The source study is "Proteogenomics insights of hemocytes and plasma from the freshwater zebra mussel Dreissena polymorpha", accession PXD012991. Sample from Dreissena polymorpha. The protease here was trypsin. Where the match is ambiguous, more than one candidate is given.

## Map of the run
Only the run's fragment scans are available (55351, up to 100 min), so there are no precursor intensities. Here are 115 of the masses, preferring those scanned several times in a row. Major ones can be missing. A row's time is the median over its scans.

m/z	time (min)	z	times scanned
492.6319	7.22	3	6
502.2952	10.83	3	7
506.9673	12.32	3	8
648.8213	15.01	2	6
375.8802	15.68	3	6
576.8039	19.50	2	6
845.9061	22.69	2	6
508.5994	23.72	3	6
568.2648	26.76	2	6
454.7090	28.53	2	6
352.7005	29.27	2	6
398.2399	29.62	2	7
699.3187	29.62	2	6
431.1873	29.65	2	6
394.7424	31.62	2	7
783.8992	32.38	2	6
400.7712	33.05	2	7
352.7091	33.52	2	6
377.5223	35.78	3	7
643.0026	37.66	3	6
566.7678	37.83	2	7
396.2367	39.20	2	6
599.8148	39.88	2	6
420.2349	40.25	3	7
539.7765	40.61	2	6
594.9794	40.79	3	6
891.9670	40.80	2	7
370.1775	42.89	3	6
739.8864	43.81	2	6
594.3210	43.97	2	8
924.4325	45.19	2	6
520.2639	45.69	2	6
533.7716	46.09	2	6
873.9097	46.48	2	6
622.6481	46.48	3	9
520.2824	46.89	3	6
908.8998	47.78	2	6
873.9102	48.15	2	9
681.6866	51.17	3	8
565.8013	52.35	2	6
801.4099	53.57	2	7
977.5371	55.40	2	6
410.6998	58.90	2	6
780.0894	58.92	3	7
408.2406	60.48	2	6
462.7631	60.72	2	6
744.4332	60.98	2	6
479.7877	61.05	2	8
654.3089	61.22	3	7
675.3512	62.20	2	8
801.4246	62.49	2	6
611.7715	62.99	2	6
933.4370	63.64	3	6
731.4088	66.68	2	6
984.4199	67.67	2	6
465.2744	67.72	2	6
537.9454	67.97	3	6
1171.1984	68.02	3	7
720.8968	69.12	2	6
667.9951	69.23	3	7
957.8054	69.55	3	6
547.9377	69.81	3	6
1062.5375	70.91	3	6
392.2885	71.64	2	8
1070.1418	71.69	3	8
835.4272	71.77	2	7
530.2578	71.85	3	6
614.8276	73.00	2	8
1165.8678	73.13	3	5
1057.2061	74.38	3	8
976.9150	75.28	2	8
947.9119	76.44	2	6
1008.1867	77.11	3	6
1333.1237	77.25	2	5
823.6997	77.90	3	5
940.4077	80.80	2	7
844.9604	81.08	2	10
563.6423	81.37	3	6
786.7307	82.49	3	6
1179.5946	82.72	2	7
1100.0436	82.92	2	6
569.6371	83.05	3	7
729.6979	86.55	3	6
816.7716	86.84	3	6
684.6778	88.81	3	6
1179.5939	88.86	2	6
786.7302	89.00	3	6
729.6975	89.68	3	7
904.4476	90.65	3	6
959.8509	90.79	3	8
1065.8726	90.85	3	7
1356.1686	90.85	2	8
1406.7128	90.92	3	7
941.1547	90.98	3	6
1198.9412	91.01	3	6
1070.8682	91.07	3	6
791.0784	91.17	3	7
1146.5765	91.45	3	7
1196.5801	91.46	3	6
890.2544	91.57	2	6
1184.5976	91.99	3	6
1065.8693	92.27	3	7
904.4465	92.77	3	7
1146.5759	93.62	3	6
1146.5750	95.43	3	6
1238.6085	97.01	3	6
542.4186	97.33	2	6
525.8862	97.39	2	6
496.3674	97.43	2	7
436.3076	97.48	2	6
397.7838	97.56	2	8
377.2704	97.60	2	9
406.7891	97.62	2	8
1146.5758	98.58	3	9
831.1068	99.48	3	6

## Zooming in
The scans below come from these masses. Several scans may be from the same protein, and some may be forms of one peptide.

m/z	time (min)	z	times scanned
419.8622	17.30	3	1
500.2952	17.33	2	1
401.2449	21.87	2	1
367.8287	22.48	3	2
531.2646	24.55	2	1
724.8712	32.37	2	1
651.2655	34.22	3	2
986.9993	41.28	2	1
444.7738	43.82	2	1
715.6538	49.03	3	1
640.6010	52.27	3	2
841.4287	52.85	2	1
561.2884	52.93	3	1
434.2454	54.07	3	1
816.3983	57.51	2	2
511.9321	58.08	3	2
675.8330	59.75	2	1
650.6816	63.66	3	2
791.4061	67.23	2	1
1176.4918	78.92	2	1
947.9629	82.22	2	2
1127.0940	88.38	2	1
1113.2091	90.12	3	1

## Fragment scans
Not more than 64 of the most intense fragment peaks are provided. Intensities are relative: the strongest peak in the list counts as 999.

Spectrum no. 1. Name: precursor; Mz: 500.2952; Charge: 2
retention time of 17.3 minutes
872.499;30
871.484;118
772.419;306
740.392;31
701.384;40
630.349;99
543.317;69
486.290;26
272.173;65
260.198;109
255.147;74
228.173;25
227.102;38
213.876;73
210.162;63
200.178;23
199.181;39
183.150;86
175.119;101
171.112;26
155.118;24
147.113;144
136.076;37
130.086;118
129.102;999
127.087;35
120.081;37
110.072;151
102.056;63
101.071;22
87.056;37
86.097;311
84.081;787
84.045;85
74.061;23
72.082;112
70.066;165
Top candidate: KVAASGPELK
Certainty: very high, 99%
Fragment matches:
872.499;30 ?
871.484;118 y9
772.419;306 y8
740.392;31 b8
701.384;40 y7
630.349;99 y6
543.317;69 y5
486.290;26 y4
272.173;65 ?
260.198;109 y2
255.147;74 ?
228.173;25 b2
227.102;38 ?
213.876;73 ?
210.162;63 b2-H2O
200.178;23 a2
199.181;39 ?
183.150;86 ?
175.119;101 ?
171.112;26 ?
155.118;24 ?
147.113;144 y1
136.076;37 ?
130.086;118 y1-NH3
129.102;999 y1-H2O
127.087;35 ?
120.081;37 ?
110.072;151 ?
102.056;63 Imm-E
101.071;22 ?
87.056;37 ?
86.097;311 Imm-L/I
84.081;787 Imm-K-NH3
84.045;85 Imm-E-H2O
74.061;23 ?
72.082;112 Imm-V
70.066;165 Imm-P

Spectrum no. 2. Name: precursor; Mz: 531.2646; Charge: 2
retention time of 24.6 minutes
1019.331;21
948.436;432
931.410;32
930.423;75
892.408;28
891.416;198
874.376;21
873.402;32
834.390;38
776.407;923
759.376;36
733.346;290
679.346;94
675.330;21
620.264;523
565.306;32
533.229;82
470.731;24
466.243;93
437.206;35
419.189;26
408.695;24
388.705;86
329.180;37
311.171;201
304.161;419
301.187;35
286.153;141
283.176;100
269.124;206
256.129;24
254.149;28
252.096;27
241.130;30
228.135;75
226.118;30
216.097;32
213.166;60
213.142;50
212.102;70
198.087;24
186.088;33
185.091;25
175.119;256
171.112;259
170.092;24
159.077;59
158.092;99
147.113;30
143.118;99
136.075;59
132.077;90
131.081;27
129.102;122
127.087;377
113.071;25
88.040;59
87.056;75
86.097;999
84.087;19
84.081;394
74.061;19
Top candidate: LGGTLSNDER
Certainty: very high, 99%
Fragment matches:
1019.331;21 ?
948.436;432 y9
931.410;32 y9-NH3
930.423;75 y9-H2O
892.408;28 ?
891.416;198 y8
874.376;21 ?
873.402;32 y8-H2O
834.390;38 y7
776.407;923 ?
759.376;36 ?
733.346;290 y6
679.346;94 ?
675.330;21 ?
620.264;523 y5
565.306;32 ?
533.229;82 y4
470.731;24 ?
466.243;93 ?
437.206;35 y8-H2O++
419.189;26 y3
408.695;24 y7-H2O++
388.705;86 ?
329.180;37 b4
311.171;201 b4-H2O
304.161;419 y2
301.187;35 a4
286.153;141 y2-H2O
283.176;100 ?
269.124;206 ?
256.129;24 ?
254.149;28 ?
252.096;27 ?
241.130;30 ?
228.135;75 b3
226.118;30 ?
216.097;32 internal-GGT
213.166;60 ?
213.142;50 ?
212.102;70 ?
198.087;24 internal-GGT-H2O
186.088;33 ?
185.091;25 ?
175.119;256 y1
171.112;259 b2
170.092;24 ?
159.077;59 internal-GT
158.092;99 y1-NH3
147.113;30 ?
143.118;99 a2
136.075;59 ?
132.077;90 ?
131.081;27 internal-GT-CO
129.102;122 ?
127.087;377 ?
113.071;25 ?
88.040;59 Imm-D
87.056;75 Imm-N
86.097;999 Imm-L/I
84.087;19 ?
84.081;394 ?
74.061;19 Imm-T

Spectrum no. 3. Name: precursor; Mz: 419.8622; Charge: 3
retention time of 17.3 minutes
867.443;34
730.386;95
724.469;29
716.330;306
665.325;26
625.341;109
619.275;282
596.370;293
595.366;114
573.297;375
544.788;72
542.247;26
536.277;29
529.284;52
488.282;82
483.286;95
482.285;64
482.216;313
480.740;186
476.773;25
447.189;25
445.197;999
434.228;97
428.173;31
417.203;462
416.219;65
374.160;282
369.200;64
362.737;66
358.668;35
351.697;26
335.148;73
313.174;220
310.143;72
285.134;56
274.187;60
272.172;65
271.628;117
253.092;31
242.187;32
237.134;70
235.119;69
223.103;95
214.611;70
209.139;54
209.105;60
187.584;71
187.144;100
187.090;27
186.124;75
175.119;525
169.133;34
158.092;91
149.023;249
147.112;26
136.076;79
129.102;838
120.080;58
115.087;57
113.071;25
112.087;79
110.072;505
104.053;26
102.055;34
Top candidate: RGC[Carbamidomethyl]APPHFC[Carbamidomethyl]R
Certainty: very high, 99%
Fragment matches:
867.443;34 ?
730.386;95 ?
724.469;29 ?
716.330;306 y5
665.325;26 ?
625.341;109 ?
619.275;282 y4
596.370;293 ?
595.366;114 ?
573.297;375 ?
544.788;72 ?
542.247;26 b5
536.277;29 ?
529.284;52 ?
488.282;82 ?
483.286;95 ?
482.285;64 ?
482.216;313 y3
480.740;186 ?
476.773;25 ?
447.189;25 ?
445.197;999 b4
434.228;97 ?
428.173;31 b4-NH3
417.203;462 a4
416.219;65 ?
374.160;282 b3
369.200;64 ?
362.737;66 ?
358.668;35 y5++
351.697;26 ?
335.148;73 y2
313.174;220 ?
310.143;72 y4++
285.134;56 internal-HF
274.187;60 ?
272.172;65 ?
271.628;117 b5++
253.092;31 ?
242.187;32 ?
237.134;70 ?
235.119;69 internal-PH
223.103;95 b4++
214.611;70 ?
209.139;54 ?
209.105;60 ?
187.584;71 b3++
187.144;100 ?
187.090;27 ?
186.124;75 ?
175.119;525 y1
169.133;34 ?
158.092;91 y1-NH3
149.023;249 ?
147.112;26 ?
136.076;79 ?
129.102;838 ?
120.080;58 Imm-F
115.087;57 ?
113.071;25 ?
112.087;79 Imm-R-NH3
110.072;505 Imm-H
104.053;26 ?
102.055;34 ?

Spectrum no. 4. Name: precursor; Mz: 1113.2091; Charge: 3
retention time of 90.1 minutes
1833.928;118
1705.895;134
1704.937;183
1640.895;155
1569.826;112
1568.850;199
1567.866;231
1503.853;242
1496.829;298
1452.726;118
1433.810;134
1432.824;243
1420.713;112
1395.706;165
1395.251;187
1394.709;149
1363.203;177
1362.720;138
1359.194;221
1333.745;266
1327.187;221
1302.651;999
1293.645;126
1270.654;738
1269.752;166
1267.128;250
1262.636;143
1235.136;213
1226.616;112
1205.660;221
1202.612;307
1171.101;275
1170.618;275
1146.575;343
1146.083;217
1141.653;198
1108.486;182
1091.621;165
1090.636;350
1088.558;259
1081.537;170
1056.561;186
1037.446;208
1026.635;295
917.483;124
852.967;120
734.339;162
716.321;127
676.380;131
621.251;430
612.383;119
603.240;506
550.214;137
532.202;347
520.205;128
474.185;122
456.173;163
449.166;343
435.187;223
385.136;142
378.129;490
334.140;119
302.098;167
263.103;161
Top candidate: TAFDDAIAELDNLDEHAYKDSTLIM[Oxidation]QLLR
Certainty: very high, 99%
Fragment matches:
1833.928;118 y15
1705.895;134 ?
1704.937;183 y14
1640.895;155 ?
1569.826;112 ?
1568.850;199 ?
1567.866;231 y13
1503.853;242 y13-CH4SO
1496.829;298 y12
1452.726;118 ?
1433.810;134 ?
1432.824;243 y12-CH4SO
1420.713;112 ?
1395.706;165 ?
1395.251;187 ?
1394.709;149 y24++
1363.203;177 ?
1362.720;138 y24-CH4SO++
1359.194;221 y23++
1333.745;266 y11
1327.187;221 y23-CH4SO++
1302.651;999 y22++
1293.645;126 y22-H2O++
1270.654;738 y22-CH4SO++
1269.752;166 y11-CH4SO
1267.128;250 y21++
1262.636;143 ?
1235.136;213 y21-CH4SO++
1226.616;112 ?
1205.660;221 y10
1202.612;307 y20++
1171.101;275 ?
1170.618;275 y20-CH4SO++
1146.575;343 y19++ iso1
1146.083;217 y19++
1141.653;198 y10-CH4SO
1108.486;182 ?
1091.621;165 ?
1090.636;350 y9
1088.558;259 y18++
1081.537;170 ?
1056.561;186 y18-CH4SO++
1037.446;208 ?
1026.635;295 y9-CH4SO
917.483;124 y15++
852.967;120 y14++
734.339;162 b7
716.321;127 b7-H2O
676.380;131 y5
621.251;430 b6
612.383;119 y5-CH4SO
603.240;506 b6-H2O
550.214;137 b5
532.202;347 b5-H2O
520.205;128 ?
474.185;122 ?
456.173;163 ?
449.166;343 internal-AFDD
435.187;223 b4
385.136;142 ?
378.129;490 internal-FDD
334.140;119 internal-AFD
302.098;167 internal-DDA
263.103;161 internal-FD

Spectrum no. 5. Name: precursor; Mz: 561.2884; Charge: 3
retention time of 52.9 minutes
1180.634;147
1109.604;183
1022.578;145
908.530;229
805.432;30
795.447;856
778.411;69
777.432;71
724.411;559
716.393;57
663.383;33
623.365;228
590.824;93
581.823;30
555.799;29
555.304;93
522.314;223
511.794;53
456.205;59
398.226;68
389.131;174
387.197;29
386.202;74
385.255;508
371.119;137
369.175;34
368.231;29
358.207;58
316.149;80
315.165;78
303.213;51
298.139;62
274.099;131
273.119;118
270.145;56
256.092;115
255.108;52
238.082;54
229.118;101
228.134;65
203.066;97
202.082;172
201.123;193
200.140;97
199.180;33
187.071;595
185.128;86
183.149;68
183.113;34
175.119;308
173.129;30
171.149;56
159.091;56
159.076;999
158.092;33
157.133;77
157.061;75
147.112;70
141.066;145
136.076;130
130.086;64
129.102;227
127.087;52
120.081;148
Top candidate: DASDIASNLATTHPIR
Certainty: very high, 99%
Fragment matches:
1180.634;147 y11
1109.604;183 y10
1022.578;145 y9
908.530;229 y8
805.432;30 ?
795.447;856 y7
778.411;69 y7-NH3
777.432;71 y7-H2O
724.411;559 y6
716.393;57 ?
663.383;33 ?
623.365;228 y5
590.824;93 y11++
581.823;30 y11-H2O++
555.799;29 ?
555.304;93 y10++
522.314;223 y4
511.794;53 y9++
456.205;59 ?
398.226;68 y7++
389.131;174 b4
387.197;29 ?
386.202;74 internal-IASN
385.255;508 y3
371.119;137 b4-H2O
369.175;34 ?
368.231;29 y3-NH3
358.207;58 ?
316.149;80 internal-SDI
315.165;78 internal-SNL
303.213;51 ?
298.139;62 internal-SDI-H2O
274.099;131 ?
273.119;118 internal-ASN
270.145;56 ?
256.092;115 b3-H2O
255.108;52 internal-ASN-H2O
238.082;54 ?
229.118;101 internal-DI
228.134;65 internal-NL
203.066;97 internal-SD
202.082;172 internal-SN
201.123;193 internal-DI-CO
200.140;97 internal-NL-CO
199.180;33 ?
187.071;595 b2
185.128;86 internal-IA
183.149;68 ?
183.113;34 ?
175.119;308 y1
173.129;30 ?
171.149;56 ?
159.091;56 ?
159.076;999 a2
158.092;33 y1-NH3
157.133;77 internal-IA-CO
157.061;75 ?
147.112;70 ?
141.066;145 ?
136.076;130 ?
130.086;64 ?
129.102;227 ?
127.087;52 ?
120.081;148 ?

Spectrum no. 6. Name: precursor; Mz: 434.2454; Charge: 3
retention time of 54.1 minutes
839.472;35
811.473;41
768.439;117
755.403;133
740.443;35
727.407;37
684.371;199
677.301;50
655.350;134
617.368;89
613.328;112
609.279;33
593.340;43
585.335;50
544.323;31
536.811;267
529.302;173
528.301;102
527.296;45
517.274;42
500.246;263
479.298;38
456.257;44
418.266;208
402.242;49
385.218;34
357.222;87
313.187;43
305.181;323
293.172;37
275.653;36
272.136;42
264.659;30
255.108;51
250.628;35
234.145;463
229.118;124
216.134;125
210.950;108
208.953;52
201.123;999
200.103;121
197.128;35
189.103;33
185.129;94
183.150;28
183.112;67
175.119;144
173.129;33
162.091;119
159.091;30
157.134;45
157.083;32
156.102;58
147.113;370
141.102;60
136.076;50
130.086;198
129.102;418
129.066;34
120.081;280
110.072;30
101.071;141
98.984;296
Top candidate: DLDRIAAQIASK
Certainty: very high, 99%
Fragment matches:
839.472;35 ?
811.473;41 ?
768.439;117 ?
755.403;133 b7
740.443;35 ?
727.407;37 a7
684.371;199 b6
677.301;50 ?
655.350;134 ?
617.368;89 y6
613.328;112 b5
609.279;33 ?
593.340;43 y11++
585.335;50 a5
544.323;31 ?
536.811;267 y10++
529.302;173 y5-NH3
528.301;102 y10-NH3++
527.296;45 ?
517.274;42 ?
500.246;263 b4
479.298;38 y9++
456.257;44 internal-DRIA
418.266;208 y4
402.242;49 ?
385.218;34 internal-LDR
357.222;87 ?
313.187;43 internal-AQI
305.181;323 y3
293.172;37 ?
275.653;36 ?
272.136;42 internal-DR
264.659;30 y5-H2O++
255.108;51 ?
250.628;35 b4++
234.145;463 y2
229.118;124 b2
216.134;125 y2-H2O
210.950;108 ?
208.953;52 ?
201.123;999 a2
200.103;121 internal-AQ
197.128;35 ?
189.103;33 ?
185.129;94 internal-IA
183.150;28 ?
183.112;67 ?
175.119;144 ?
173.129;33 ?
162.091;119 ?
159.091;30 ?
157.134;45 internal-IA-CO
157.083;32 ?
156.102;58 ?
147.113;370 y1
141.102;60 ?
136.076;50 ?
130.086;198 y1-NH3
129.102;418 y1-H2O
129.066;34 ?
120.081;280 ?
110.072;30 ?
101.071;141 Imm-Q
98.984;296 ?

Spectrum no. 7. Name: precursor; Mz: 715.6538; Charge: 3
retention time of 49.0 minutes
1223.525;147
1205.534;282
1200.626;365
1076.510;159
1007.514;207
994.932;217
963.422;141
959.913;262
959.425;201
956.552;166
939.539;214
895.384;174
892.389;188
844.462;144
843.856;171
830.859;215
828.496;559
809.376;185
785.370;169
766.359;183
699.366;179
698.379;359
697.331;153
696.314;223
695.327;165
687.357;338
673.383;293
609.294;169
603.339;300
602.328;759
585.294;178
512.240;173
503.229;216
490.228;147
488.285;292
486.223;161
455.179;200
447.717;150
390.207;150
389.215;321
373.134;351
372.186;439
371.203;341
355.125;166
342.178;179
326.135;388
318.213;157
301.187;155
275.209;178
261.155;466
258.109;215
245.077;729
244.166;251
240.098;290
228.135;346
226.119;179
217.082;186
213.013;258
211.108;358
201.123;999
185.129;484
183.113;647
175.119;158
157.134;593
Top candidate: LAEQAERYDEMAEC[Carbamidomethyl]MK[Carbamyl]K
Certainty: very low, 25%
Close rivals: LAEQAERYDEMAEC[Carbamidomethyl]MKK[Carbamyl], very low, 5%
Fragment matches (best match):
1223.525;147 ?
1205.534;282 b10
1200.626;365 ?
1076.510;159 b9
1007.514;207 ?
994.932;217 ?
963.422;141 ?
959.913;262 ?
959.425;201 ?
956.552;166 ?
939.539;214 ?
895.384;174 ?
892.389;188 ?
844.462;144 ?
843.856;171 y13-NH3++
830.859;215 ?
828.496;559 ?
809.376;185 y6
785.370;169 ?
766.359;183 ?
699.366;179 ?
698.379;359 ?
697.331;153 ?
696.314;223 ?
695.327;165 ?
687.357;338 ?
673.383;293 ?
609.294;169 y4
603.339;300 ?
602.328;759 ?
585.294;178 ?
512.240;173 ?
503.229;216 ?
490.228;147 ?
488.285;292 ?
486.223;161 ?
455.179;200 ?
447.717;150 ?
390.207;150 ?
389.215;321 ?
373.134;351 ?
372.186;439 ?
371.203;341 ?
355.125;166 ?
342.178;179 ?
326.135;388 ?
318.213;157 y2
301.187;155 y2-NH3
275.209;178 ?
261.155;466 ?
258.109;215 ?
245.077;729 ?
244.166;251 ?
240.098;290 ?
228.135;346 ?
226.119;179 ?
217.082;186 ?
213.013;258 ?
211.108;358 ?
201.123;999 ?
185.129;484 b2
183.113;647 ?
175.119;158 ?
157.134;593 a2

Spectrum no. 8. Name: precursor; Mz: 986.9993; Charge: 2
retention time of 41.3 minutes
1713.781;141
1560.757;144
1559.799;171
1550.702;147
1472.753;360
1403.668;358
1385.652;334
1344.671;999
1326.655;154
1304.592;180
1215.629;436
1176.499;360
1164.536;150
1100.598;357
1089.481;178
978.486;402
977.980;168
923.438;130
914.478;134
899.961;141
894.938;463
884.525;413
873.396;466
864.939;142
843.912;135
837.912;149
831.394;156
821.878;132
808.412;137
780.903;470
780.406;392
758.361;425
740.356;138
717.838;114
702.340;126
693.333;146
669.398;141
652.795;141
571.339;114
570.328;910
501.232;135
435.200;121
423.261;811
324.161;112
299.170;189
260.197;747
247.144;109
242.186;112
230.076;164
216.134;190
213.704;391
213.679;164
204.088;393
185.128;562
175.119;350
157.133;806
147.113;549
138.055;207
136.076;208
Top candidate: ALNDSKEDSESKVFYLK
Certainty: very high, 99%
Fragment matches:
1713.781;141 b15
1560.757;144 ?
1559.799;171 y13
1550.702;147 ?
1472.753;360 y12
1403.668;358 b13
1385.652;334 b13-H2O
1344.671;999 y11
1326.655;154 y11-H2O
1304.592;180 b12
1215.629;436 y10
1176.499;360 b11
1164.536;150 ?
1100.598;357 y9
1089.481;178 b10
978.486;402 prec-NH3++
977.980;168 prec-H2O++
923.438;130 ?
914.478;134 ?
899.961;141 ?
894.938;463 y15++
884.525;413 y7
873.396;466 b8
864.939;142 ?
843.912;135 ?
837.912;149 y14++
831.394;156 ?
821.878;132 ?
808.412;137 ?
780.903;470 y13++ iso1
780.406;392 y13++
758.361;425 b7
740.356;138 b7-H2O
717.838;114 ?
702.340;126 b13++
693.333;146 b13-H2O++
669.398;141 y5
652.795;141 b12++
571.339;114 ?
570.328;910 y4
501.232;135 b5
435.200;121 ?
423.261;811 y3
324.161;112 ?
299.170;189 b3
260.197;747 y2
247.144;109 internal-VF
242.186;112 y2-H2O
230.076;164 internal-ND
216.134;190 internal-SK
213.704;391 ?
213.679;164 ?
204.088;393 ?
185.128;562 b2
175.119;350 ?
157.133;806 a2
147.113;549 y1
138.055;207 ?
136.076;208 Imm-Y

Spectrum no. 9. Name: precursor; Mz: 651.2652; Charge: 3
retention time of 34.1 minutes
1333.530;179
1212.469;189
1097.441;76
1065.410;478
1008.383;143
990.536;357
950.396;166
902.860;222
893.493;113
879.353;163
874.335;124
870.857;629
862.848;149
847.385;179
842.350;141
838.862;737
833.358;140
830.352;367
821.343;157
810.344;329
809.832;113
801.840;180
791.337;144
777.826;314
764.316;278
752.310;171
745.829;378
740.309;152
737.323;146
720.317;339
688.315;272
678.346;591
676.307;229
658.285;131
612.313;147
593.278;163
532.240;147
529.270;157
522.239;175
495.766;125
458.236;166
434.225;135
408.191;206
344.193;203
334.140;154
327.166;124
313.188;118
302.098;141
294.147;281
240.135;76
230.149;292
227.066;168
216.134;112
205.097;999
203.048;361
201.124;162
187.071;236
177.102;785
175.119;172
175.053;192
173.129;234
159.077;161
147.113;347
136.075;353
Top candidate: FGEDAERYEDM[Oxidation]ANNM[Oxidation]K
Certainty: very high, 99%
Fragment matches:
1333.530;179 ?
1212.469;189 b10
1097.441;76 b9
1065.410;478 ?
1008.383;143 ?
990.536;357 ?
950.396;166 b8-H2O
902.860;222 y15++
893.493;113 ?
879.353;163 ?
874.335;124 y14++
870.857;629 y15-CH4SO++
862.848;149 ?
847.385;179 ?
842.350;141 y14-CH4SO++
838.862;737 ?
833.358;140 ?
830.352;367 ?
821.343;157 ?
810.344;329 ?
809.832;113 y13++
801.840;180 ?
791.337;144 y7-CH4SO
777.826;314 y13-CH4SO++
764.316;278 ?
752.310;171 y12++
745.829;378 ?
740.309;152 y6
737.323;146 ?
720.317;339 y12-CH4SO++
688.315;272 ?
678.346;591 ?
676.307;229 y6-CH4SO
658.285;131 ?
612.313;147 ?
593.278;163 y5
532.240;147 ?
529.270;157 y5-CH4SO
522.239;175 y4
495.766;125 ?
458.236;166 y4-CH4SO
434.225;135 ?
408.191;206 y3
344.193;203 y3-CH4SO
334.140;154 b3
327.166;124 ?
313.188;118 ?
302.098;141 internal-GED
294.147;281 y2
240.135;76 ?
230.149;292 y2-CH4SO
227.066;168 ?
216.134;112 ?
205.097;999 b2
203.048;361 ?
201.124;162 ?
187.071;236 ?
177.102;785 a2
175.119;172 ?
175.053;192 ?
173.129;234 ?
159.077;161 ?
147.113;347 y1
136.075;353 Imm-Y

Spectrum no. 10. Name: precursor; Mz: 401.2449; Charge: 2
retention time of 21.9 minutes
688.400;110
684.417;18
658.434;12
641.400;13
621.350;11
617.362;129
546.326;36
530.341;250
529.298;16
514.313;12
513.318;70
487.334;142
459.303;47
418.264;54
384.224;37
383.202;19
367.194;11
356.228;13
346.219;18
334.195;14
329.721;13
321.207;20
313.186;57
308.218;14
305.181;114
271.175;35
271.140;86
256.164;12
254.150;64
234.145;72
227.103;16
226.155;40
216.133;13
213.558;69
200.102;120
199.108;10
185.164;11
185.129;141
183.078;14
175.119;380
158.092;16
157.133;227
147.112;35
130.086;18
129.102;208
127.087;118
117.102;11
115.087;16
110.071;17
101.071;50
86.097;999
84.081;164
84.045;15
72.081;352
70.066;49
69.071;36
Relative to scan 6, the neutral mass is about 499.24 Da lighter. Recurring here: scan 6's y1, y2, y3, y4 and y6. Moved by the same mass: scan 6's b6 to 185.129 (b2 here), b7 to 256.164 (b3 here).
Top candidate: IAAQIASK
Certainty: very high, 99%
Fragment matches:
688.400;110 y7
684.417;18 ?
658.434;12 ?
641.400;13 ?
621.350;11 ?
617.362;129 y6
546.326;36 y5
530.341;250 ?
529.298;16 y5-NH3
514.313;12 ?
513.318;70 ?
487.334;142 ?
459.303;47 ?
418.264;54 y4
384.224;37 b4
383.202;19 ?
367.194;11 b4-NH3
356.228;13 a4
346.219;18 ?
334.195;14 ?
329.721;13 ?
321.207;20 ?
313.186;57 internal-AQI
308.218;14 ?
305.181;114 y3
271.175;35 ?
271.140;86 internal-AAQ
256.164;12 b3
254.150;64 ?
234.145;72 y2
227.103;16 ?
226.155;40 ?
216.133;13 y2-H2O
213.558;69 ?
200.102;120 internal-AQ
199.108;10 ?
185.164;11 ?
185.129;141 b2
183.078;14 ?
175.119;380 ?
158.092;16 ?
157.133;227 a2
147.112;35 y1
130.086;18 y1-NH3
129.102;208 y1-H2O
127.087;118 ?
117.102;11 ?
115.087;16 ?
110.071;17 ?
101.071;50 Imm-Q
86.097;999 Imm-L/I
84.081;164 Imm-K-NH3
84.045;15 Imm-Q-NH3
72.081;352 ?
70.066;49 ?
69.071;36 ?

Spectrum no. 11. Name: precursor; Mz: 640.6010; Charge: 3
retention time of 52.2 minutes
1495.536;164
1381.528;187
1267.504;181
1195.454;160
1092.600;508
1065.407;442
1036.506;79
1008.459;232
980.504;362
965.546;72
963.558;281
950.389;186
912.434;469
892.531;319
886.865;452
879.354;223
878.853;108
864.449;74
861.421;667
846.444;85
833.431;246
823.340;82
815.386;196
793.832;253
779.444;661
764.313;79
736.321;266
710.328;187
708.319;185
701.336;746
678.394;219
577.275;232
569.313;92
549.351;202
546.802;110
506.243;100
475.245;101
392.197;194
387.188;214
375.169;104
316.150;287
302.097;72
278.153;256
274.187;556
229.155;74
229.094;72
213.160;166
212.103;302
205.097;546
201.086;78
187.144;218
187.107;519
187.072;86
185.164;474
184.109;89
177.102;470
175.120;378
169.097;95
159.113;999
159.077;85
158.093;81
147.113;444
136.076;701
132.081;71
Relative to scan 9, this peptide measures about 31.99 Da lighter. Recurring here: scan 9's b2 and y1. Shifted by that mass, divided by the ion's charge: scan 9's y6 to 708.319, y12++ to 736.321, y13++ to 793.832, y15++ to 886.865.
Top candidate: FGEDAERYEDMANNMK
Certainty: very high, 99%
Fragment matches:
1495.536;164 ?
1381.528;187 ?
1267.504;181 ?
1195.454;160 b10-NH3
1092.600;508 ?
1065.407;442 ?
1036.506;79 ?
1008.459;232 ?
980.504;362 ?
965.546;72 ?
963.558;281 ?
950.389;186 b8-H2O
912.434;469 ?
892.531;319 ?
886.865;452 y15++
879.354;223 ?
878.853;108 ?
864.449;74 ?
861.421;667 ?
846.444;85 ?
833.431;246 ?
823.340;82 y7
815.386;196 ?
793.832;253 y13++
779.444;661 ?
764.313;79 ?
736.321;266 y12++
710.328;187 ?
708.319;185 y6
701.336;746 ?
678.394;219 ?
577.275;232 y5
569.313;92 ?
549.351;202 ?
546.802;110 ?
506.243;100 y4
475.245;101 ?
392.197;194 y3
387.188;214 ?
375.169;104 y3-NH3
316.150;287 ?
302.097;72 internal-GED
278.153;256 y2
274.187;556 ?
229.155;74 ?
229.094;72 ?
213.160;166 ?
212.103;302 ?
205.097;546 b2
201.086;78 ?
187.144;218 ?
187.107;519 ?
187.072;86 ?
185.164;474 ?
184.109;89 ?
177.102;470 a2
175.120;378 ?
169.097;95 ?
159.113;999 ?
159.077;85 ?
158.093;81 ?
147.113;444 y1
136.076;701 Imm-Y
132.081;71 ?
Likely also present: IRNGQYEFPNPEWNR, 3+, precursor 640.64. Ions: y1 175.120, y3 475.245, b5 569.313, y5 701.336, b7 861.421, y7 912.434

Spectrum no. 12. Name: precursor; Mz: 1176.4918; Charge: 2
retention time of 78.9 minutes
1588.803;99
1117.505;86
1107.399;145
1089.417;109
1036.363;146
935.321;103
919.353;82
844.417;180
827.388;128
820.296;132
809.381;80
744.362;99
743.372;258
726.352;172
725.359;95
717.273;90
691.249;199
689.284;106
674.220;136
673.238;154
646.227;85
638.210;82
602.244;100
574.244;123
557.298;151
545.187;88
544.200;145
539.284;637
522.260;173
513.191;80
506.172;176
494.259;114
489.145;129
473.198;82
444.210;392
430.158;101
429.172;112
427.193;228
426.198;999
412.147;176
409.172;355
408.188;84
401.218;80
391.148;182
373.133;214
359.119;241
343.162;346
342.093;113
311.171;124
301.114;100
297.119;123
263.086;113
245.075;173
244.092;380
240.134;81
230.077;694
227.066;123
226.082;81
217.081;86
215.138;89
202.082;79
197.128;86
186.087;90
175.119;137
Top candidate: DNLTLWTSDAQATDEGQDQDE
Certainty: very high, 99%
Fragment matches:
1588.803;99 ?
1117.505;86 b10
1107.399;145 y10
1089.417;109 ?
1036.363;146 y9
935.321;103 y8
919.353;82 ?
844.417;180 b7
827.388;128 b7-NH3
820.296;132 y7
809.381;80 ?
744.362;99 ?
743.372;258 b6
726.352;172 b6-NH3
725.359;95 b6-H2O
717.273;90 ?
691.249;199 y6
689.284;106 ?
674.220;136 y6-NH3
673.238;154 y6-H2O
646.227;85 ?
638.210;82 ?
602.244;100 ?
574.244;123 ?
557.298;151 b5
545.187;88 ?
544.200;145 ?
539.284;637 b5-H2O
522.260;173 ?
513.191;80 ?
506.172;176 y4
494.259;114 ?
489.145;129 y4-NH3
473.198;82 ?
444.210;392 b4
430.158;101 internal-DEGQ
429.172;112 internal-GQDQ
427.193;228 ?
426.198;999 b4-H2O
412.147;176 ?
409.172;355 ?
408.188;84 ?
401.218;80 internal-TLW
391.148;182 y3
373.133;214 y3-H2O
359.119;241 internal-DQD
343.162;346 b3
342.093;113 ?
311.171;124 ?
301.114;100 internal-GQD
297.119;123 ?
263.086;113 y2
245.075;173 y2-H2O
244.092;380 internal-QD
240.134;81 ?
230.077;694 b2
227.066;123 ?
226.082;81 ?
217.081;86 internal-TD
215.138;89 internal-LT
202.082;79 a2
197.128;86 internal-LT-H2O
186.087;90 internal-GQ
175.119;137 ?

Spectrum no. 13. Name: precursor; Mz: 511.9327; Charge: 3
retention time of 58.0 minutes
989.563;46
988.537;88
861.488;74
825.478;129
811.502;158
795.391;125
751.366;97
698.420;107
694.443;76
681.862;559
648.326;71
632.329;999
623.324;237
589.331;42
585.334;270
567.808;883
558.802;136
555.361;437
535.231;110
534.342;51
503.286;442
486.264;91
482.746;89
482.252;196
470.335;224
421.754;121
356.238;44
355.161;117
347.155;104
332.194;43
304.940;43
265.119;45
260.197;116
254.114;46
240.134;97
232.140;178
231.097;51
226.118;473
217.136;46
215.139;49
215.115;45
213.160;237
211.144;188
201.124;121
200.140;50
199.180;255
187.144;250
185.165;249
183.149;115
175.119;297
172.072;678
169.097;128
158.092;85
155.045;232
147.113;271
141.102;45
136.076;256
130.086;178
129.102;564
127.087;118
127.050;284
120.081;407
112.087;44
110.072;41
Top candidate: GNVEEYMRPIIGR
Certainty: very high, 99%
Fragment matches:
989.563;46 ?
988.537;88 y8-NH3
861.488;74 ?
825.478;129 y7-NH3
811.502;158 ?
795.391;125 ?
751.366;97 ?
698.420;107 ?
694.443;76 ?
681.862;559 y11++
648.326;71 ?
632.329;999 y10++
623.324;237 y10-H2O++
589.331;42 ?
585.334;270 ?
567.808;883 y9++
558.802;136 y9-H2O++
555.361;437 y5
535.231;110 ?
534.342;51 ?
503.286;442 y8++
486.264;91 ?
482.746;89 ?
482.252;196 ?
470.335;224 ?
421.754;121 y7++
356.238;44 y6++
355.161;117 ?
347.155;104 ?
332.194;43 ?
304.940;43 ?
265.119;45 ?
260.197;116 ?
254.114;46 b3-NH3
240.134;97 ?
232.140;178 y2
231.097;51 ?
226.118;473 ?
217.136;46 ?
215.139;49 ?
215.115;45 y2-NH3
213.160;237 ?
211.144;188 internal-PI
201.124;121 ?
200.140;50 ?
199.180;255 ?
187.144;250 ?
185.165;249 ?
183.149;115 internal-PI-CO
175.119;297 y1
172.072;678 b2
169.097;128 ?
158.092;85 y1-NH3
155.045;232 b2-NH3
147.113;271 ?
141.102;45 ?
136.076;256 Imm-Y
130.086;178 ?
129.102;564 ?
127.087;118 ?
127.050;284 ?
120.081;407 ?
112.087;44 Imm-R-NH3
110.072;41 ?

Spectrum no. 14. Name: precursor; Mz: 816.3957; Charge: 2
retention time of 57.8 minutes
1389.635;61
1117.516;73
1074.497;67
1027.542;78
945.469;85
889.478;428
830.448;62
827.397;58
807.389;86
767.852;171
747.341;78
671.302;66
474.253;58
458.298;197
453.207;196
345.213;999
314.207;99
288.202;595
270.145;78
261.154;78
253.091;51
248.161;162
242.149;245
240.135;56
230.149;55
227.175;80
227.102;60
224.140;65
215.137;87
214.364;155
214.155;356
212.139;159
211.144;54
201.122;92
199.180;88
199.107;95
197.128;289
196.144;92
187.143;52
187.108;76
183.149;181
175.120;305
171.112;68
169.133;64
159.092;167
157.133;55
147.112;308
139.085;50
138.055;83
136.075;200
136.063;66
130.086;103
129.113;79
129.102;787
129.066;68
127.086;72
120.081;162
Top candidate: QLGNGSEDDAWLPTK isolated at M+1
Certainty: very high, 98%
Fragment matches:
1389.635;61 y13
1117.516;73 ?
1074.497;67 y9
1027.542;78 ?
945.469;85 y8
889.478;428 ?
830.448;62 y7
827.397;58 ?
807.389;86 prec-NH3++
767.852;171 ?
747.341;78 ?
671.302;66 ?
474.253;58 ?
458.298;197 y4
453.207;196 b5-NH3
345.213;999 y3
314.207;99 ?
288.202;595 ?
270.145;78 ?
261.154;78 ?
253.091;51 ?
248.161;162 y2
242.149;245 b2
240.135;56 ?
230.149;55 y2-H2O
227.175;80 ?
227.102;60 ?
224.140;65 b2-H2O
215.137;87 ?
214.364;155 ?
214.155;356 a2
212.139;159 ?
211.144;54 ?
201.122;92 ?
199.180;88 ?
199.107;95 ?
197.128;289 ?
196.144;92 ?
187.143;52 ?
187.108;76 ?
183.149;181 ?
175.120;305 ?
171.112;68 ?
169.133;64 ?
159.092;167 Imm-W
157.133;55 ?
147.112;308 y1
139.085;50 ?
138.055;83 ?
136.075;200 ?
136.063;66 ?
130.086;103 y1-NH3
129.113;79 ?
129.102;787 y1-H2O
129.066;68 ?
127.086;72 ?
120.081;162 ?

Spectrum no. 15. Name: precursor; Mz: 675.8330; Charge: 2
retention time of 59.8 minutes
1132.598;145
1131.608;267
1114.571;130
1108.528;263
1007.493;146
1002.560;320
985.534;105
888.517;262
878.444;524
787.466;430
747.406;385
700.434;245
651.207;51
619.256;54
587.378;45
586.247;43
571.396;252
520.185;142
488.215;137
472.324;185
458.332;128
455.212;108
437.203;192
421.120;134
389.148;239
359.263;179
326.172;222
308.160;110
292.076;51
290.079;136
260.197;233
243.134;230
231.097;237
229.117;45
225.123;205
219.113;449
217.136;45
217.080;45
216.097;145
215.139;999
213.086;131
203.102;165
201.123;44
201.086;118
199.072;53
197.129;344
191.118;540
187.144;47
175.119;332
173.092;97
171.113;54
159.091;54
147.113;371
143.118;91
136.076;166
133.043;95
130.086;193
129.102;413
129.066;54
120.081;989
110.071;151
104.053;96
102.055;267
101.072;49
Top candidate: ELTEMC[Carbamidomethyl]EVVIK
Certainty: very high, 99%
Fragment matches:
1132.598;145 ?
1131.608;267 ?
1114.571;130 ?
1108.528;263 y9
1007.493;146 y8
1002.560;320 ?
985.534;105 ?
888.517;262 ?
878.444;524 y7
787.466;430 ?
747.406;385 y6
700.434;245 ?
651.207;51 ?
619.256;54 ?
587.378;45 y5
586.247;43 b5-H2O
571.396;252 ?
520.185;142 internal-MC[Carbamidomethyl]EV
488.215;137 internal-C[Carbamidomethyl]EVV
472.324;185 ?
458.332;128 y4
455.212;108 b4-H2O
437.203;192 ?
421.120;134 internal-EMC[Carbamidomethyl]
389.148;239 internal-C[Carbamidomethyl]EV
359.263;179 y3
326.172;222 b3-H2O
308.160;110 ?
292.076;51 ?
290.079;136 ?
260.197;233 y2
243.134;230 b2
231.097;237 ?
229.117;45 ?
225.123;205 b2-H2O
219.113;449 ?
217.136;45 ?
217.080;45 ?
216.097;145 ?
215.139;999 a2
213.086;131 ?
203.102;165 ?
201.123;44 ?
201.086;118 ?
199.072;53 ?
197.129;344 ?
191.118;540 ?
187.144;47 ?
175.119;332 ?
173.092;97 ?
171.113;54 ?
159.091;54 ?
147.113;371 y1
143.118;91 ?
136.076;166 ?
133.043;95 Imm-C(cam)
130.086;193 y1-NH3
129.102;413 y1-H2O
129.066;54 ?
120.081;989 ?
110.071;151 ?
104.053;96 Imm-M
102.055;267 a1
101.072;49 ?
Likely also present: FAENTSEVLALR, 2+, precursor 675.36. Ions: y1 175.119, b2 219.113, y4 472.324, y6 700.434, y7 787.466, y8 888.517, y9 1002.560

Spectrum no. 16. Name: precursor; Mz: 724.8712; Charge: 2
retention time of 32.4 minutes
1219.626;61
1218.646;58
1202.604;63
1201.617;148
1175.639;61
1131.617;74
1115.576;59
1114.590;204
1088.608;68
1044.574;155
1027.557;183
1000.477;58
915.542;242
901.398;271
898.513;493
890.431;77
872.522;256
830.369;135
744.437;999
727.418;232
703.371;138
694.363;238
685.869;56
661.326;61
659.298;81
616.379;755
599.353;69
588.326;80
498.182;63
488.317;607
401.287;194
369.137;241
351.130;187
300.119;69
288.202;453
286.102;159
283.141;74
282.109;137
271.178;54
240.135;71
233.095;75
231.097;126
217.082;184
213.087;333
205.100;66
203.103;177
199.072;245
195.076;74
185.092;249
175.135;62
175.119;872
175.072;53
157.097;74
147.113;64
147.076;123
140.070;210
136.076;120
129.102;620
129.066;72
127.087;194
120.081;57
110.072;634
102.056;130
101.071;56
Top candidate: ETSSEK[Carbamyl]QQSIIR
Certainty: high, 90%
Fragment matches:
1219.626;61 ?
1218.646;58 y10
1202.604;63 ?
1201.617;148 y10-NH3
1175.639;61 ?
1131.617;74 y9
1115.576;59 ?
1114.590;204 y9-NH3
1088.608;68 ?
1044.574;155 y8
1027.557;183 y8-NH3
1000.477;58 ?
915.542;242 y7
901.398;271 ?
898.513;493 y7-NH3
890.431;77 ?
872.522;256 ?
830.369;135 ?
744.437;999 y6
727.418;232 y6-NH3
703.371;138 ?
694.363;238 ?
685.869;56 ?
661.326;61 ?
659.298;81 ?
616.379;755 y5
599.353;69 y5-NH3
588.326;80 ?
498.182;63 ?
488.317;607 y4
401.287;194 y3
369.137;241 ?
351.130;187 ?
300.119;69 b3-H2O
288.202;453 y2
286.102;159 ?
283.141;74 ?
282.109;137 ?
271.178;54 y2-NH3
240.135;71 ?
233.095;75 ?
231.097;126 b2
217.082;184 internal-SE
213.087;333 b2-H2O
205.100;66 ?
203.103;177 a2
199.072;245 internal-SE-H2O
195.076;74 ?
185.092;249 ?
175.135;62 ?
175.119;872 y1
175.072;53 internal-SS
157.097;74 ?
147.113;64 ?
147.076;123 internal-SS-CO
140.070;210 ?
136.076;120 ?
129.102;620 ?
129.066;72 ?
127.087;194 ?
120.081;57 ?
110.072;634 ?
102.056;130 a1
101.071;56 Imm-Q

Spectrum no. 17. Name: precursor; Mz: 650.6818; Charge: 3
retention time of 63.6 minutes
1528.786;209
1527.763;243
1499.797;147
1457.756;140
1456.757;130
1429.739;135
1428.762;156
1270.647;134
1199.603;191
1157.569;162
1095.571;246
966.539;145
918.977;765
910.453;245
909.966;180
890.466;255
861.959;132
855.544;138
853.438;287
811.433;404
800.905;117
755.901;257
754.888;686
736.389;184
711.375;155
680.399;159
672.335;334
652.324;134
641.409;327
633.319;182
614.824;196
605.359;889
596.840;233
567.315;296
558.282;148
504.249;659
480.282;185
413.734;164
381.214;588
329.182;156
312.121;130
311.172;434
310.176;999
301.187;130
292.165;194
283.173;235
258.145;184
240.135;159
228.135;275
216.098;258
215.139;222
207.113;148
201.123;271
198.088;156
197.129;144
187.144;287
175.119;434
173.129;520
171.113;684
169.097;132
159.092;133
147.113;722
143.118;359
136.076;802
Compared with scan 2, the neutral mass is about 888.51 Da heavier. The peaks in common include that scan's b2, b3 and b4.
Top candidate: LGGTLSNDERNLLSVAYK
Certainty: very high, 99%
Fragment matches:
1528.786;209 ?
1527.763;243 ?
1499.797;147 ?
1457.756;140 ?
1456.757;130 ?
1429.739;135 ?
1428.762;156 ?
1270.647;134 b12
1199.603;191 ?
1157.569;162 ?
1095.571;246 ?
966.539;145 ?
918.977;765 y17++
910.453;245 ?
909.966;180 y17-H2O++
890.466;255 y16++
861.959;132 y15++
855.544;138 ?
853.438;287 y15-NH3++
811.433;404 y14++
800.905;117 ?
755.901;257 ?
754.888;686 y13++
736.389;184 ?
711.375;155 y12++
680.399;159 y6
672.335;334 ?
652.324;134 ?
641.409;327 ?
633.319;182 ?
614.824;196 ?
605.359;889 ?
596.840;233 y10++
567.315;296 y5
558.282;148 ?
504.249;659 ?
480.282;185 y4
413.734;164 ?
381.214;588 y3
329.182;156 b4
312.121;130 ?
311.172;434 b4-H2O
310.176;999 y2
301.187;130 a4
292.165;194 y2-H2O
283.173;235 ?
258.145;184 internal-SVA
240.135;159 internal-SVA-H2O
228.135;275 b3
216.098;258 internal-GGT
215.139;222 internal-TL
207.113;148 ?
201.123;271 internal-LS
198.088;156 internal-GGT-H2O
197.129;144 internal-TL-H2O
187.144;287 internal-TL-CO
175.119;434 ?
173.129;520 internal-LS-CO
171.113;684 b2
169.097;132 ?
159.092;133 ?
147.113;722 y1
143.118;359 a2
136.076;802 Imm-Y

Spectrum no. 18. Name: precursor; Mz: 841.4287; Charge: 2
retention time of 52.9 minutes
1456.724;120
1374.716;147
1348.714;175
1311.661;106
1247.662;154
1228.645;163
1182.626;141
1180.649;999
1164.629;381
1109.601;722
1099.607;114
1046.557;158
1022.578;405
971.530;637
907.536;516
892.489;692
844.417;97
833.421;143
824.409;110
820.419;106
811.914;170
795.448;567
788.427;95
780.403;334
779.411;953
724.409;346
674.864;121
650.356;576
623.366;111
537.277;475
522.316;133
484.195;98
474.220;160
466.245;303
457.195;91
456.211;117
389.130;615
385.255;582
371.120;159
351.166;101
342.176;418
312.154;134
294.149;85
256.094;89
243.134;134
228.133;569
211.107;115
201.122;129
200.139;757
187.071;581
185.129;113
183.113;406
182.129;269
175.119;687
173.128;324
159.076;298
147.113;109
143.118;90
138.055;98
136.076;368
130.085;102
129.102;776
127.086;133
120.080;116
The same neutral mass as scan 5, at another charge and at about the same time. Shared peaks include scan 5's y3, y4, y5, y6, y7, y9, y10 and y11.
Top candidate: DASDIASNLATTHPIR
Certainty: very high, 99%
Fragment matches:
1456.724;120 ?
1374.716;147 ?
1348.714;175 ?
1311.661;106 ?
1247.662;154 ?
1228.645;163 ?
1182.626;141 ?
1180.649;999 y11
1164.629;381 ?
1109.601;722 y10
1099.607;114 ?
1046.557;158 ?
1022.578;405 y9
971.530;637 ?
907.536;516 ?
892.489;692 ?
844.417;97 ?
833.421;143 ?
824.409;110 ?
820.419;106 ?
811.914;170 ?
795.448;567 y7
788.427;95 ?
780.403;334 ?
779.411;953 ?
724.409;346 y6
674.864;121 ?
650.356;576 ?
623.366;111 y5
537.277;475 ?
522.316;133 y4
484.195;98 ?
474.220;160 ?
466.245;303 ?
457.195;91 ?
456.211;117 ?
389.130;615 b4
385.255;582 y3
371.120;159 b4-H2O
351.166;101 ?
342.176;418 ?
312.154;134 ?
294.149;85 ?
256.094;89 b3-H2O
243.134;134 ?
228.133;569 ?
211.107;115 ?
201.122;129 ?
200.139;757 ?
187.071;581 b2
185.129;113 ?
183.113;406 ?
182.129;269 ?
175.119;687 y1
173.128;324 ?
159.076;298 a2
147.113;109 ?
143.118;90 ?
138.055;98 ?
136.076;368 ?
130.085;102 ?
129.102;776 ?
127.086;133 ?
120.080;116 ?

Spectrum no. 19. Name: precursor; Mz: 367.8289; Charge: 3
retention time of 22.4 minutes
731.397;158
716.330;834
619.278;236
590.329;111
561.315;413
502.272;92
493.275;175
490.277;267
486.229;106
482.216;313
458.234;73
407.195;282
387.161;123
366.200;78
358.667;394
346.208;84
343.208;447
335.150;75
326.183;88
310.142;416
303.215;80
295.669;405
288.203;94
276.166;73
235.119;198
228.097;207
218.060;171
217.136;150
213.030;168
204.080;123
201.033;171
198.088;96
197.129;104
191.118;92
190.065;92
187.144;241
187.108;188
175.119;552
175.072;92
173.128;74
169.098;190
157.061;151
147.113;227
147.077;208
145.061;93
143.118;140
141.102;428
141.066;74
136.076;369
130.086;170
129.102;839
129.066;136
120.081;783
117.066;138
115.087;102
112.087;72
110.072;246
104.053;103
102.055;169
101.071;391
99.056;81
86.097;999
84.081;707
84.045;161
Relative to scan 3, the neutral mass is about 156.10 Da lighter. Shared peaks include scan 3's y1, y2, y3, y4, y4++, y5 and y5++. Moved by the same mass: that scan's b3 to 218.060 (b2 here).
Top candidate: GC[Carbamidomethyl]APPHFC[Carbamidomethyl]R
Certainty: very high, 99%
Fragment matches:
731.397;158 ?
716.330;834 y5
619.278;236 y4
590.329;111 ?
561.315;413 ?
502.272;92 ?
493.275;175 ?
490.277;267 ?
486.229;106 ?
482.216;313 y3
458.234;73 ?
407.195;282 y6++
387.161;123 ?
366.200;78 ?
358.667;394 y5++
346.208;84 ?
343.208;447 ?
335.150;75 y2
326.183;88 ?
310.142;416 y4++
303.215;80 ?
295.669;405 ?
288.203;94 ?
276.166;73 ?
235.119;198 ?
228.097;207 ?
218.060;171 b2
217.136;150 ?
213.030;168 ?
204.080;123 ?
201.033;171 ?
198.088;96 ?
197.129;104 ?
191.118;92 ?
190.065;92 a2
187.144;241 ?
187.108;188 ?
175.119;552 y1
175.072;92 ?
173.128;74 ?
169.098;190 ?
157.061;151 ?
147.113;227 ?
147.077;208 ?
145.061;93 ?
143.118;140 ?
141.102;428 ?
141.066;74 ?
136.076;369 ?
130.086;170 ?
129.102;839 ?
129.066;136 ?
120.081;783 Imm-F
117.066;138 ?
115.087;102 ?
112.087;72 Imm-R-NH3
110.072;246 Imm-H
104.053;103 ?
102.055;169 ?
101.071;391 ?
99.056;81 ?
86.097;999 ?
84.081;707 ?
84.045;161 ?

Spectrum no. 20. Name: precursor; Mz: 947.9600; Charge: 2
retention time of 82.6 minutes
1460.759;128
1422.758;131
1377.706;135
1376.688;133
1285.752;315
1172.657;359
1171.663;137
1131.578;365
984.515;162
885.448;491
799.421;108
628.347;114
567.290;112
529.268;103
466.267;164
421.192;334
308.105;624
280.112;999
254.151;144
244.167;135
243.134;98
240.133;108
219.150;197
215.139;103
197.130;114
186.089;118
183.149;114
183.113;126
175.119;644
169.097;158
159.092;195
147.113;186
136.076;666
Top candidate: C[Carbamidomethyl]FIEDVFVGQYATFAK
Certainty: high, 90%
Fragment matches:
1460.759;128 ?
1422.758;131 ?
1377.706;135 ?
1376.688;133 ?
1285.752;315 ?
1172.657;359 ?
1171.663;137 ?
1131.578;365 y10
984.515;162 y9
885.448;491 y8
799.421;108 ?
628.347;114 ?
567.290;112 ?
529.268;103 ?
466.267;164 y4
421.192;334 b3
308.105;624 b2
280.112;999 a2
254.151;144 ?
244.167;135 ?
243.134;98 internal-IE
240.133;108 ?
219.150;197 ?
215.139;103 internal-IE-CO
197.130;114 ?
186.089;118 internal-GQ
183.149;114 ?
183.113;126 ?
175.119;644 ?
169.097;158 ?
159.092;195 ?
147.113;186 y1
136.076;666 Imm-Y

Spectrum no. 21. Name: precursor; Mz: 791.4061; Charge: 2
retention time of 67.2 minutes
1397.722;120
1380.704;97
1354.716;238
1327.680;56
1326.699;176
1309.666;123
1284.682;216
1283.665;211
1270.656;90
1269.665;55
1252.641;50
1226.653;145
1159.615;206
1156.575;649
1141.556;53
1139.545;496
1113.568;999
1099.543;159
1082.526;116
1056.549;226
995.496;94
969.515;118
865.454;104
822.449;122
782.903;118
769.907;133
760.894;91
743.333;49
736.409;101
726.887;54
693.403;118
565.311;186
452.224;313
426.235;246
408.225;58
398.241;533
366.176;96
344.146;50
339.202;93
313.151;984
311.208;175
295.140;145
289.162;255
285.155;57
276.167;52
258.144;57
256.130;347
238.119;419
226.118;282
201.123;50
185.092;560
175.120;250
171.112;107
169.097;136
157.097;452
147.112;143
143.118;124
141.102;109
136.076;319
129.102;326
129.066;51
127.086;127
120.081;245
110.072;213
Top candidate: SPAGIGSFEK[Carbamyl]IYGGR
Certainty: moderate, 80%
Fragment matches:
1397.722;120 y13
1380.704;97 y13-NH3
1354.716;238 ?
1327.680;56 ?
1326.699;176 y12
1309.666;123 y12-NH3
1284.682;216 ?
1283.665;211 ?
1270.656;90 ?
1269.665;55 y11
1252.641;50 y11-NH3
1226.653;145 ?
1159.615;206 ?
1156.575;649 y10
1141.556;53 ?
1139.545;496 y10-NH3
1113.568;999 b11-NH3
1099.543;159 y9
1082.526;116 y9-NH3
1056.549;226 ?
995.496;94 y8-NH3
969.515;118 ?
865.454;104 y7
822.449;122 ?
782.903;118 prec-NH3++
769.907;133 ?
760.894;91 ?
743.333;49 ?
736.409;101 y6
726.887;54 ?
693.403;118 ?
565.311;186 y5
452.224;313 y4
426.235;246 b5
408.225;58 b5-H2O
398.241;533 a5
366.176;96 ?
344.146;50 ?
339.202;93 internal-PAGI
313.151;984 b4
311.208;175 ?
295.140;145 b4-H2O
289.162;255 y3
285.155;57 a4
276.167;52 ?
258.144;57 internal-IGS
256.130;347 b3
238.119;419 b3-H2O
226.118;282 internal-PAG
201.123;50 ?
185.092;560 b2
175.120;250 y1
171.112;107 internal-GI
169.097;136 internal-PA
157.097;452 a2
147.112;143 ?
143.118;124 internal-GI-CO
141.102;109 internal-PA-CO
136.076;319 Imm-Y
129.102;326 ?
129.066;51 internal-AG
127.086;127 ?
120.081;245 Imm-F
110.072;213 ?

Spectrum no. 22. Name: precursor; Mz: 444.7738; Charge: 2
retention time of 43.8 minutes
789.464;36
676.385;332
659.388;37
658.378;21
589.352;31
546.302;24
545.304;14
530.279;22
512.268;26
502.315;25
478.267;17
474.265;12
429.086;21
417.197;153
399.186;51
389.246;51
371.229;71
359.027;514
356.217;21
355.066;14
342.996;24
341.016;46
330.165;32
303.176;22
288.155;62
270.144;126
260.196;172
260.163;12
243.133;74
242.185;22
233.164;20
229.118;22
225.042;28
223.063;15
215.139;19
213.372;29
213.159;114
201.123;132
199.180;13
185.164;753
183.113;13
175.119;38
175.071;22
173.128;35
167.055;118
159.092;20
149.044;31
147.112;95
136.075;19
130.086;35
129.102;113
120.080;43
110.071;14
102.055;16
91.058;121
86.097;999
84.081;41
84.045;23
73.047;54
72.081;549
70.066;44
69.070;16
Top candidate: VISSIELK
Certainty: very high, 99%
Fragment matches:
789.464;36 y7
676.385;332 y6
659.388;37 ?
658.378;21 y6-H2O
589.352;31 y5
546.302;24 ?
545.304;14 ?
530.279;22 ?
512.268;26 ?
502.315;25 ?
478.267;17 ?
474.265;12 ?
429.086;21 ?
417.197;153 internal-SSIE
399.186;51 ?
389.246;51 ?
371.229;71 y3-H2O
359.027;514 ?
356.217;21 internal-IEL
355.066;14 ?
342.996;24 ?
341.016;46 ?
330.165;32 internal-SIE
303.176;22 ?
288.155;62 internal-ISS
270.144;126 internal-ISS-H2O
260.196;172 y2
260.163;12 ?
243.133;74 internal-IE
242.185;22 y2-H2O
233.164;20 ?
229.118;22 ?
225.042;28 ?
223.063;15 ?
215.139;19 internal-IE-CO
213.372;29 ?
213.159;114 b2
201.123;132 internal-IS
199.180;13 ?
185.164;753 a2
183.113;13 internal-IS-H2O
175.119;38 ?
175.071;22 internal-SS
173.128;35 internal-IS-CO
167.055;118 ?
159.092;20 ?
149.044;31 ?
147.112;95 y1
136.075;19 ?
130.086;35 y1-NH3
129.102;113 y1-H2O
120.080;43 ?
110.071;14 ?
102.055;16 Imm-E
91.058;121 ?
86.097;999 Imm-L/I
84.081;41 Imm-K-NH3
84.045;23 Imm-E-H2O
73.047;54 ?
72.081;549 Imm-V
70.066;44 ?
69.070;16 ?

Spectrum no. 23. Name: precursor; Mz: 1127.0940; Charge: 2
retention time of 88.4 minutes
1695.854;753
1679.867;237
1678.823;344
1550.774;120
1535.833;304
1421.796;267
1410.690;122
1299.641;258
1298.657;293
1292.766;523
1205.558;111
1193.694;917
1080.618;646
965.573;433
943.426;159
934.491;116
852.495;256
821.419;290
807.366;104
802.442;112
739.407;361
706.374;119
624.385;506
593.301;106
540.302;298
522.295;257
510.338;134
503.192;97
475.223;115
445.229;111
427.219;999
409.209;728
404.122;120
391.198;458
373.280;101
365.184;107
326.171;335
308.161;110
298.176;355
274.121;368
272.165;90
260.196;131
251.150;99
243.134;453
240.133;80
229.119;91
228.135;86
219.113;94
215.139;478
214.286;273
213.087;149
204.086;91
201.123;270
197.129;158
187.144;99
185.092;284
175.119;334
Top candidate: ELTTIC[Carbamidomethyl]NEVLDLIDNHLLK
Certainty: very high, 99%
Fragment matches:
1695.854;753 y14
1679.867;237 ?
1678.823;344 y14-NH3
1550.774;120 ?
1535.833;304 y13
1421.796;267 y12
1410.690;122 ?
1299.641;258 ?
1298.657;293 ?
1292.766;523 y11
1205.558;111 ?
1193.694;917 y10
1080.618;646 y9
965.573;433 y8
943.426;159 b8-H2O
934.491;116 ?
852.495;256 y7
821.419;290 ?
807.366;104 ?
802.442;112 ?
739.407;361 y6
706.374;119 ?
624.385;506 y5
593.301;106 ?
540.302;298 b5-H2O
522.295;257 ?
510.338;134 y4
503.192;97 internal-C[Carbamidomethyl]NEV
475.223;115 ?
445.229;111 b4
427.219;999 b4-H2O
409.209;728 ?
404.122;120 internal-C[Carbamidomethyl]NE
391.198;458 ?
373.280;101 y3
365.184;107 ?
326.171;335 b3-H2O
308.161;110 ?
298.176;355 ?
274.121;368 internal-IC[Carbamidomethyl]
272.165;90 ?
260.196;131 y2
251.150;99 internal-HL
243.134;453 b2
240.133;80 ?
229.119;91 internal-EV
228.135;86 ?
219.113;94 ?
215.139;478 a2
214.286;273 ?
213.087;149 ?
204.086;91 ?
201.123;270 internal-EV-CO
197.129;158 ?
187.144;99 ?
185.092;284 ?
175.119;334 ?

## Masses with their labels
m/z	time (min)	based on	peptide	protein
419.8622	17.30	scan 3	RGC[Carbamidomethyl]APPHFC[Carbamidomethyl]R	Small ribosomal subunit protein eS19 (A0A9D3YP01)
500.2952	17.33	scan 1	KVAASGPELK	14-3-3 domain-containing protein (A0A9D4C8W1)
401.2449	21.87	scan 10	IAAQIASK	Small ribosomal subunit protein eS19 (A0A9D3YP01)
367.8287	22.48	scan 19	GC[Carbamidomethyl]APPHFC[Carbamidomethyl]R	Small ribosomal subunit protein eS19 (A0A9D3YP01)
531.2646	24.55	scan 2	LGGTLSNDER	14-3-3 domain-containing protein (A0A9D3YH81)
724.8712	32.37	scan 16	ETSSEK[Carbamyl]QQSIIR	14-3-3 domain-containing protein (A0A9D3YH81)
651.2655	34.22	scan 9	FGEDAERYEDM[Oxidation]ANNM[Oxidation]K	14-3-3 domain-containing protein (A0A9D3YH81)
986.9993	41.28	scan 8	ALNDSKEDSESKVFYLK	14-3-3 domain-containing protein (A0A9D3YH81)
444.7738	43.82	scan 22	VISSIELK	14-3-3 domain-containing protein (A0A9D3YH81)
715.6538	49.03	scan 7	LAEQAERYDEMAEC[Carbamidomethyl]MK[Carbamyl]K (only a guess)	14-3-3 domain-containing protein (A0A9D4C8W1), if the peptide is right
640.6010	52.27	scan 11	FGEDAERYEDMANNMK	14-3-3 domain-containing protein (A0A9D3YH81)
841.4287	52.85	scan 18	DASDIASNLATTHPIR	14-3-3 domain-containing protein (A0A9D3YH81)
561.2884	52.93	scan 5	DASDIASNLATTHPIR	14-3-3 domain-containing protein (A0A9D3YH81)
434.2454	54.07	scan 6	DLDRIAAQIASK	Small ribosomal subunit protein eS19 (A0A9D3YP01)
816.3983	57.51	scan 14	QLGNGSEDDAWLPTK isolated at M+1	RCC1-like domain-containing protein (A0A9D4H788)
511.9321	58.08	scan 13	GNVEEYMRPIIGR	MIF4G domain-containing protein (A0A9D4L1U4)
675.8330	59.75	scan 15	ELTEMC[Carbamidomethyl]EVVIK	14-3-3 domain-containing protein (A0A9D4C8W1)
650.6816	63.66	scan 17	LGGTLSNDERNLLSVAYK	14-3-3 domain-containing protein (A0A9D3YH81)
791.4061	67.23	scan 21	SPAGIGSFEK[Carbamyl]IYGGR (uncertain)	Small ribosomal subunit protein eS19 (A0A9D3YP01), if the peptide is right
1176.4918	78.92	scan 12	DNLTLWTSDAQATDEGQDQDE	14-3-3 domain-containing protein (A0A9D3YH81)
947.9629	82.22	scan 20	C[Carbamidomethyl]FIEDVFVGQYATFAK	RCC1-like domain-containing protein (A0A9D4H788)
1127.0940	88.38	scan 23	ELTTIC[Carbamidomethyl]NEVLDLIDNHLLK	14-3-3 domain-containing protein (A0A9D3YH81)
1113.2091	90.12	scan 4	TAFDDAIAELDNLDEHAYKDSTLIM[Oxidation]QLLR	14-3-3 domain-containing protein (A0A9D4C8W1)

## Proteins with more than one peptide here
- Scans 1, 4 and 15: 3 peptides of 14-3-3 domain-containing protein (DPMN_062437, A0A9D4C8W1). These scans cover residues 30-39, 90-100 and 193-221 of its 237 residues. Scan 7 may belong here too.
- Scans 2, 5, 8, 9, 11, 12, 16, 17, 18, 22 and 23: 9 peptides of 14-3-3 domain-containing protein (DPMN_086258, A0A9D3YH81). These scans cover residues 13-28, 33-50, 62-81, 90-125, 156-171 and 227-247 of its 247 residues.
- Scans 3, 6, 10 and 19: 4 peptides of Small ribosomal subunit protein eS19 (DPMN_076934, A0A9D3YP01). These scans cover residues 266-275 and 311-322 of its 330 residues. Scan 21 may belong here too.
- Scans 14 and 20: 2 peptides of RCC1-like domain-containing protein (DPMN_131569, A0A9D4H788). These scans cover residues 237-252 and 371-385 of its 413 residues.